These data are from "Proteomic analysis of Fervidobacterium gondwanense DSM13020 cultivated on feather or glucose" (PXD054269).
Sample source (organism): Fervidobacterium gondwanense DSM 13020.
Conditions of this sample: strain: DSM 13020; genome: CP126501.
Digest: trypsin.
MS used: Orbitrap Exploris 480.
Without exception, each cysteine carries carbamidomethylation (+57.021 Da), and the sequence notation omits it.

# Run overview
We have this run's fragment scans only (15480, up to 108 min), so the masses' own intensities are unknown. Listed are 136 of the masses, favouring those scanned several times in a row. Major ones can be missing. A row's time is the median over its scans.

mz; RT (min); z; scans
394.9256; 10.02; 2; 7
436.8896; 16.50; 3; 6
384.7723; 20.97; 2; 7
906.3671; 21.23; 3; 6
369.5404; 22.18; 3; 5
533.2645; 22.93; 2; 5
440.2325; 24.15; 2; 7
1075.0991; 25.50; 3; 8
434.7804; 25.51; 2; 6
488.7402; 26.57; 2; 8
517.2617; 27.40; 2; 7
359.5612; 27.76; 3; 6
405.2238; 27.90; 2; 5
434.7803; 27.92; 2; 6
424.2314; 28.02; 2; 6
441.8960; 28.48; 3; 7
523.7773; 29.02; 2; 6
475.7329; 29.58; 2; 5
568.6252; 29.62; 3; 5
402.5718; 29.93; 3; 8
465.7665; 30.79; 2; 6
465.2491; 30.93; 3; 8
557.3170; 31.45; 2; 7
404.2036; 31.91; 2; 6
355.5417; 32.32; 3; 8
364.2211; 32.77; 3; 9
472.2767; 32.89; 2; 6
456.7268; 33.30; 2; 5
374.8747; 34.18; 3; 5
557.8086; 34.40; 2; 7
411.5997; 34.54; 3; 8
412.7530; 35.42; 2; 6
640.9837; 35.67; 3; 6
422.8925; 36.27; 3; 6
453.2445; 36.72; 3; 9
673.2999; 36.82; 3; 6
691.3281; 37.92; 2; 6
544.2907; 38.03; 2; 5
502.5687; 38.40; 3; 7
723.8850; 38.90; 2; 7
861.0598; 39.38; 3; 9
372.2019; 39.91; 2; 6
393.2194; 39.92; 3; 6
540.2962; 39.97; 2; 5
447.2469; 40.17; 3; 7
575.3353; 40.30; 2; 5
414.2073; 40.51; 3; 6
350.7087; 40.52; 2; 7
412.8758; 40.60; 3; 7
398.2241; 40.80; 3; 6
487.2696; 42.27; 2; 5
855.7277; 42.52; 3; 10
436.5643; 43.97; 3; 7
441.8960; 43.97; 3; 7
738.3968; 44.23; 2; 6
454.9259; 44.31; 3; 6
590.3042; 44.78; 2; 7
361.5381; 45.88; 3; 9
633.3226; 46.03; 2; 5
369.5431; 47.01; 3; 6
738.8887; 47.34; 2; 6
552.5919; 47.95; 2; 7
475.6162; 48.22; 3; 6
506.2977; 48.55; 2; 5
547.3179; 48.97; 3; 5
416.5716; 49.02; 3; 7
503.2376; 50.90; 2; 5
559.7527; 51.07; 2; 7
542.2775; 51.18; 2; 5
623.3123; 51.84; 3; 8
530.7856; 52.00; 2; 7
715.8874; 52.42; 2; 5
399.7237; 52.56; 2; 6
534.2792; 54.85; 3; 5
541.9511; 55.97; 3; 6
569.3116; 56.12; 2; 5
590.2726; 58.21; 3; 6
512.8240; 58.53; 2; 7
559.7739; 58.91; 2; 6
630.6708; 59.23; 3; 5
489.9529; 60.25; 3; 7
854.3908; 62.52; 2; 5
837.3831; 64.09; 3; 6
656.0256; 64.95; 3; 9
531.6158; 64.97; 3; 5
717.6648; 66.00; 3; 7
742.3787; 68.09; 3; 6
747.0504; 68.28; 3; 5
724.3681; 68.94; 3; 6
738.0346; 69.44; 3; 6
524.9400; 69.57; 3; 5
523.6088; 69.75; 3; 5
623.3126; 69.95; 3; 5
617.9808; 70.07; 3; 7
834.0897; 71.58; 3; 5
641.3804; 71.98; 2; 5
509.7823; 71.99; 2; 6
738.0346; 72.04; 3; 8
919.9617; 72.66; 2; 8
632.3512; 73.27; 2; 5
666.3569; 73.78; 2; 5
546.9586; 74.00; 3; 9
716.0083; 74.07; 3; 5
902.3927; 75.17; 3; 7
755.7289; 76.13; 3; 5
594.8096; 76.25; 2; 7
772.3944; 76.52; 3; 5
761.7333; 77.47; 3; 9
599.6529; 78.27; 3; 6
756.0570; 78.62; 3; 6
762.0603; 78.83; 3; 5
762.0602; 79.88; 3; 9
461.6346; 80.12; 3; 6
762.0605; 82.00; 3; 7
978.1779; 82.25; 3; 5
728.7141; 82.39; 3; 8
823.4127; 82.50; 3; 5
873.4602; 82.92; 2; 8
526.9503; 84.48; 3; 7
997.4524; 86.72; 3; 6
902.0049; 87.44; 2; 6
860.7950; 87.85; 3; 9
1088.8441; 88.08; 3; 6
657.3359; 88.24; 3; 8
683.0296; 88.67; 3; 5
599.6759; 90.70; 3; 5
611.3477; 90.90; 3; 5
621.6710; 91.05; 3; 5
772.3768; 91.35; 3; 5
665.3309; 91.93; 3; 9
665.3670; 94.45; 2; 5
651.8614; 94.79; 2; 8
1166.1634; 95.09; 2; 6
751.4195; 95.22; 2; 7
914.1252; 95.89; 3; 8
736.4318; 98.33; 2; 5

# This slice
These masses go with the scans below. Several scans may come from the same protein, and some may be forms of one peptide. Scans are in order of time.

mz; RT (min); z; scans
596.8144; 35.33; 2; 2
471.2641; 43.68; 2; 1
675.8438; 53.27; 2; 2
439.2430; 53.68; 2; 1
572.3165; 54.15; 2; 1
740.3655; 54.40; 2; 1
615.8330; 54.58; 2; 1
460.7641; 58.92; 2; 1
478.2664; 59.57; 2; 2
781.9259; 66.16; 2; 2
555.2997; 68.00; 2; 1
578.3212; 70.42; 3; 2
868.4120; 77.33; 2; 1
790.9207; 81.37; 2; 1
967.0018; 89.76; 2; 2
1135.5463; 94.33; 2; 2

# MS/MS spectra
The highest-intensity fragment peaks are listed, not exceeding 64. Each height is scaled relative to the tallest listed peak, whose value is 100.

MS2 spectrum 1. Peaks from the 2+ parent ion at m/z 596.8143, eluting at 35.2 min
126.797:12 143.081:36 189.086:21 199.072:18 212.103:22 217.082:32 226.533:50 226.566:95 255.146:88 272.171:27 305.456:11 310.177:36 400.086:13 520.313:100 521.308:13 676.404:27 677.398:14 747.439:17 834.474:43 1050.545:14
Matched peaks: [(310.177, "y2"), (520.313, "y4"), (676.404, "y6"), (747.439, "y7"), (834.474, "y8"), (1050.545, "y10"), (143.081, "b2"), (212.103, "b3-H2O"), (189.086, "int SE-CO"), (199.072, "int SE-H2O"), (217.082, "int SE")]
Peptide candidates:
  AASESAGVPLYK, probability 0.99

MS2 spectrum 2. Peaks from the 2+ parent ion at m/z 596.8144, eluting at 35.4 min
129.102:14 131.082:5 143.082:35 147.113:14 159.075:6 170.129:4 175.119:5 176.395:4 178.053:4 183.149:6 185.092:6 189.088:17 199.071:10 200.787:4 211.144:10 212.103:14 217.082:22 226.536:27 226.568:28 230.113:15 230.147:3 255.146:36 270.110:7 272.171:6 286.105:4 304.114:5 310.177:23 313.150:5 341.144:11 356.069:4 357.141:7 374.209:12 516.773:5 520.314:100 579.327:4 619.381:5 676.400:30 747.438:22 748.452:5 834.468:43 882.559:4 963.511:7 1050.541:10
Same precursor as scan 1 and at about the same time. Shared peaks include scan 1's b2, y2, y4, y6, y7, y8 and y10.
Matched peaks: [(147.113, "y1"), (310.177, "y2"), (520.314, "y4"), (619.381, "y5"), (676.400, "y6"), (747.438, "y7"), (834.468, "y8"), (963.511, "y9"), (1050.541, "y10"), (143.082, "b2"), (230.113, "b3"), (129.102, "y1-H2O"), (516.773, "y10-H2O++"), (212.103, "b3-H2O"), (341.144, "b4-H2O"), (131.082, "int AS-CO"), (159.075, "int AS"), (183.149, "int PL-CO"), (189.088, "int SE-CO"), (199.071, "int SE-H2O"), (211.144, "int PL"), (217.082, "int SE"), (286.105, "int SES-H2O"), (304.114, "int SES"), (374.209, "int PLY")]
Peptide candidates:
  AASESAGVPLYK, probability 0.99

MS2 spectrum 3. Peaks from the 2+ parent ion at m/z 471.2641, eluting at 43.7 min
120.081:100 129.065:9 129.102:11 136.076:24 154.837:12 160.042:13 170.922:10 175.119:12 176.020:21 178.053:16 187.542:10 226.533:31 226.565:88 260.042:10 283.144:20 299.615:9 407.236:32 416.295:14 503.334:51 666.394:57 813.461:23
Matched peaks: [(175.119, "y1"), (416.295, "y3"), (503.334, "y4"), (666.394, "y5"), (813.461, "y6"), (407.236, "y6++"), (129.065, "b2"), (120.081, "Imm-F"), (136.076, "Imm-Y")]
Peptide candidates:
  GAFYSIKR, probability 0.99

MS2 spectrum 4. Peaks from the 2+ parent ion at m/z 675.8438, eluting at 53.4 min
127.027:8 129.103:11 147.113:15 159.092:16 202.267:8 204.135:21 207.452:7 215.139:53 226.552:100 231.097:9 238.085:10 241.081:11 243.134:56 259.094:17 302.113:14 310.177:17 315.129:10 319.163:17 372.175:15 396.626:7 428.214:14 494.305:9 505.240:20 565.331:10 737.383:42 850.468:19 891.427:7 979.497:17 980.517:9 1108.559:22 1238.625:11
Matched peaks: [(147.113, "y1"), (310.177, "y2"), (494.305, "y4"), (565.331, "y5"), (737.383, "y7"), (850.468, "y8"), (979.497, "y9"), (1108.559, "y10"), (243.134, "b2"), (372.175, "b3"), (129.103, "y1-H2O"), (215.139, "a2"), (231.097, "int EE-CO"), (241.081, "int EE-H2O"), (259.094, "int EE"), (315.129, "int GDAA")]
Peptide candidates:
  IEEELGDAAIYK, probability 0.99

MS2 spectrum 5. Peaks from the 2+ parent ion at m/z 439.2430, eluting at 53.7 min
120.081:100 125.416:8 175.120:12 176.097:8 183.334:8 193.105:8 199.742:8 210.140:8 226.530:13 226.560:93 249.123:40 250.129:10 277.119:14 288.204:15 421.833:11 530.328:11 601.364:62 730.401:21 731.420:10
Matched peaks: [(175.120, "y1"), (288.204, "y2"), (530.328, "y4"), (601.364, "y5"), (730.401, "y6"), (277.119, "b2"), (249.123, "a2"), (120.081, "Imm-F")]
Peptide candidates:
  FEALELR, probability 0.99

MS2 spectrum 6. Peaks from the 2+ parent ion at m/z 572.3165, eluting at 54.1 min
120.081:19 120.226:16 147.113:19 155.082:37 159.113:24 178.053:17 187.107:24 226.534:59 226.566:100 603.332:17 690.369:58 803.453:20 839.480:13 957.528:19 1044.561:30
Matched peaks: [(147.113, "y1"), (603.332, "y5"), (690.369, "y6"), (803.453, "y7"), (957.528, "y9"), (1044.561, "y10"), (187.107, "b2"), (159.113, "a2"), (155.082, "int GP")]
Peptide candidates:
  VSGPLSVDELK, probability 0.99

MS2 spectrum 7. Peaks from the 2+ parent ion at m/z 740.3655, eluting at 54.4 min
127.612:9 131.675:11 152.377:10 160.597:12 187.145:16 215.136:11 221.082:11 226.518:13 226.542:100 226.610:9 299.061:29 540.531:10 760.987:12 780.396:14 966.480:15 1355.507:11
Matched peaks: [(780.396, "y6"), (966.480, "y7"), (215.136, "b2"), (187.145, "a2")]
Peptide candidates:
  LTGGNAWNNLYEK, probability 0.90

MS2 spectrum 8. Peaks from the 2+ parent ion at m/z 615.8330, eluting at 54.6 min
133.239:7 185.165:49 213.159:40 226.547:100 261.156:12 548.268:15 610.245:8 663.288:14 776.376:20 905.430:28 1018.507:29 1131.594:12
Matched peaks: [(261.156, "y2"), (548.268, "y5"), (663.288, "y6"), (776.376, "y7"), (905.430, "y8"), (1018.507, "y9"), (1131.594, "y10"), (213.159, "b2"), (185.165, "a2")]
Peptide candidates:
  VLLELDGTENK, probability 0.99

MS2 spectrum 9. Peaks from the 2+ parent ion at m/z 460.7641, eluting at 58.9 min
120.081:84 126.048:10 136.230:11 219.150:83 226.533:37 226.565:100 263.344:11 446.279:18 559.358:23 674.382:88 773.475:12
Matched peaks: [(446.279, "y4"), (559.358, "y5"), (674.382, "y6"), (219.150, "a2"), (120.081, "Imm-F")]
Peptide candidates:
  FVDLSLAR, probability 0.90

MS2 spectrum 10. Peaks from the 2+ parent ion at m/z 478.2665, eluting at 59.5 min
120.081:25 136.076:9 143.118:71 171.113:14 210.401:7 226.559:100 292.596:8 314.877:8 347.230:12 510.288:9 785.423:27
Matched peaks: [(347.230, "y3"), (510.288, "y4"), (785.423, "y7"), (171.113, "b2"), (143.118, "a2"), (120.081, "Imm-F"), (136.076, "Imm-Y")]
Peptide candidates:
  GLGAFYSIK, probability 0.90

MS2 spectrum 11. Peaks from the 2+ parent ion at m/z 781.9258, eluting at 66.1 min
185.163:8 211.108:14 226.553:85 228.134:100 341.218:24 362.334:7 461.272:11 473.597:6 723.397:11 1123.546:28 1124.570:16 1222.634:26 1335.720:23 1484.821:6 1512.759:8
Matched peaks: [(461.272, "y4"), (723.397, "y6"), (1222.634, "y11"), (1335.720, "y12"), (228.134, "b2"), (341.218, "b3"), (211.108, "b2-NH3")]
Peptide candidates:
  VQIVGDDLYVTNVK, probability 0.90

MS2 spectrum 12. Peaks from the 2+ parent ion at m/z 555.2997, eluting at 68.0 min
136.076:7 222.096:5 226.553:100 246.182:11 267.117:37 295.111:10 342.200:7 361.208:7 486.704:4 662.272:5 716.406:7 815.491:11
Matched peaks: [(246.182, "y2"), (361.208, "y3"), (716.406, "y6"), (815.491, "y7"), (295.111, "b2"), (267.117, "a2"), (342.200, "int VEI"), (136.076, "Imm-Y")]
Peptide candidates:
  MYVEIIDVK, probability 0.99

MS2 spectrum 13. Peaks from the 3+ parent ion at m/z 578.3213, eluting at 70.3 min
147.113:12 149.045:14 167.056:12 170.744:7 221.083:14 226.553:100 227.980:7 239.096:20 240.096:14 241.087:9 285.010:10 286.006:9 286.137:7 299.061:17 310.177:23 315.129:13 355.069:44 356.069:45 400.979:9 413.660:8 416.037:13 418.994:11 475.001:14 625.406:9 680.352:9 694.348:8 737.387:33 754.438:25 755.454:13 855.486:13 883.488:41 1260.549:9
Compared with scan 4, the neutral mass is about 382.27 Da heavier. Shared peaks include that scan's y1, y2 and y7. Shifted by that mass: that scan's b2 to 625.406 (b5 here), b3 to 754.438 (b6 here).
Matched peaks: [(147.113, "y1"), (310.177, "y2"), (737.387, "y7"), (625.406, "b5"), (754.438, "b6"), (883.488, "b7"), (315.129, "int GDAA")]
Peptide candidates:
  LLRIEEELGDAAIYK, probability 0.99

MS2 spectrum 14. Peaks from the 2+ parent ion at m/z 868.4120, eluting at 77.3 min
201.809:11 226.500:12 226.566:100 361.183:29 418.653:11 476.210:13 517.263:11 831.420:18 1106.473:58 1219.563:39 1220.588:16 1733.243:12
Matched peaks: [(361.183, "y3"), (476.210, "y4"), (831.420, "y7"), (1106.473, "y9"), (1219.563, "y10"), (517.263, "b5")]
Peptide candidates:
  TTSNLLCDIELN[+0.9840]GER, probability 0.90

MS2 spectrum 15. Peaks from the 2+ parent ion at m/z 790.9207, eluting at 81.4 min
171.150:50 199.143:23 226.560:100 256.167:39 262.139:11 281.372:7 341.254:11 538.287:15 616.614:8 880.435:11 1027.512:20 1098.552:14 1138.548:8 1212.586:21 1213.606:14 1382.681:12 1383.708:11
Matched peaks: [(262.139, "y2"), (538.287, "y4"), (880.435, "y7"), (1027.512, "y8"), (1098.552, "y9"), (1212.586, "y10"), (1382.681, "y12"), (199.143, "b2"), (256.167, "b3"), (171.150, "a2")]
Peptide candidates:
  VVGLNAFDQVYLDK, probability 0.99

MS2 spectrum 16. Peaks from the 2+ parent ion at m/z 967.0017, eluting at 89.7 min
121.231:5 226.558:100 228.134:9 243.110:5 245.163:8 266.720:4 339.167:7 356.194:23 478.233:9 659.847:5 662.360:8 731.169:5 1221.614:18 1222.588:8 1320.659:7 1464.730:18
Matched peaks: [(478.233, "y4"), (662.360, "y6"), (1221.614, "y11"), (1320.659, "y12"), (1464.730, "y14"), (228.134, "b2"), (356.194, "b3"), (339.167, "b3-NH3"), (243.110, "int NQ")]
Peptide candidates:
  LNQIGSVTETLDAIEMAK, probability 0.90

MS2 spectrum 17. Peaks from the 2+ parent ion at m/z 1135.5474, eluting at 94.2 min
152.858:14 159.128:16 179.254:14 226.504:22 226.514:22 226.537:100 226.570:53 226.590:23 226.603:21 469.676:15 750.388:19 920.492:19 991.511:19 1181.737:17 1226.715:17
Matched peaks: [(750.388, "y7"), (920.492, "y9"), (991.511, "y10")]
Peptide candidates:
  SGETEDTFIADLAVATNAGM[+15.9949]IK, probability 0.60

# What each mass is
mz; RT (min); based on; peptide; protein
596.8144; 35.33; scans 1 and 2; AASESAGVPLYK; eno
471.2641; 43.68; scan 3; GAFYSIKR; eno
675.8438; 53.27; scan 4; IEEELGDAAIYK; eno
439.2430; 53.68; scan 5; FEALELR; eno
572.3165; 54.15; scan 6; VSGPLSVDELK; Oligoendopeptidase, pepF/M3 family (A0A1M7SUY4)
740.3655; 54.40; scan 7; LTGGNAWNNLYEK; Oligoendopeptidase, pepF/M3 family (A0A1M7SUY4)
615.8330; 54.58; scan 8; VLLELDGTENK; eno
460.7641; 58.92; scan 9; FVDLSLAR; Oligoendopeptidase, pepF/M3 family (A0A1M7SUY4)
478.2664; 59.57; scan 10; GLGAFYSIK; eno
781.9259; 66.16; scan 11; VQIVGDDLYVTNVK; eno
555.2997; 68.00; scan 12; MYVEIIDVK; eno
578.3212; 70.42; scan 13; LLRIEEELGDAAIYK; eno
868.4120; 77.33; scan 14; TTSNLLCDIELN[+0.9840]GER; Oligoendopeptidase, pepF/M3 family (A0A1M7SUY4)
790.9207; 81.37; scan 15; VVGLNAFDQVYLDK; eno
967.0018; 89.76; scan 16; LNQIGSVTETLDAIEMAK; eno
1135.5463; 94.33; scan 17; SGETEDTFIADLAVATNAGM[+15.9949]IK (uncertain); eno, if the peptide is right

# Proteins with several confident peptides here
- Scans 1, 2, 3, 4, 5, 8, 10, 11, 12, 13, 15 and 16: 11 peptides of Enolase (eno, A0A1M7RZQ5). These scans cover residues 1-9, 47-53, 80-104, 122-133, 310-323, 341-358 and 407-431 of its 431 residues. Scan 17 may belong here too.
- Scans 6, 7, 9 and 14: 4 peptides of Oligoendopeptidase, pepF/M3 family (SAMN02745226_01250, A0A1M7SUY4). These scans cover residues 94-101, 155-182 and 465-475 of its 587 residues.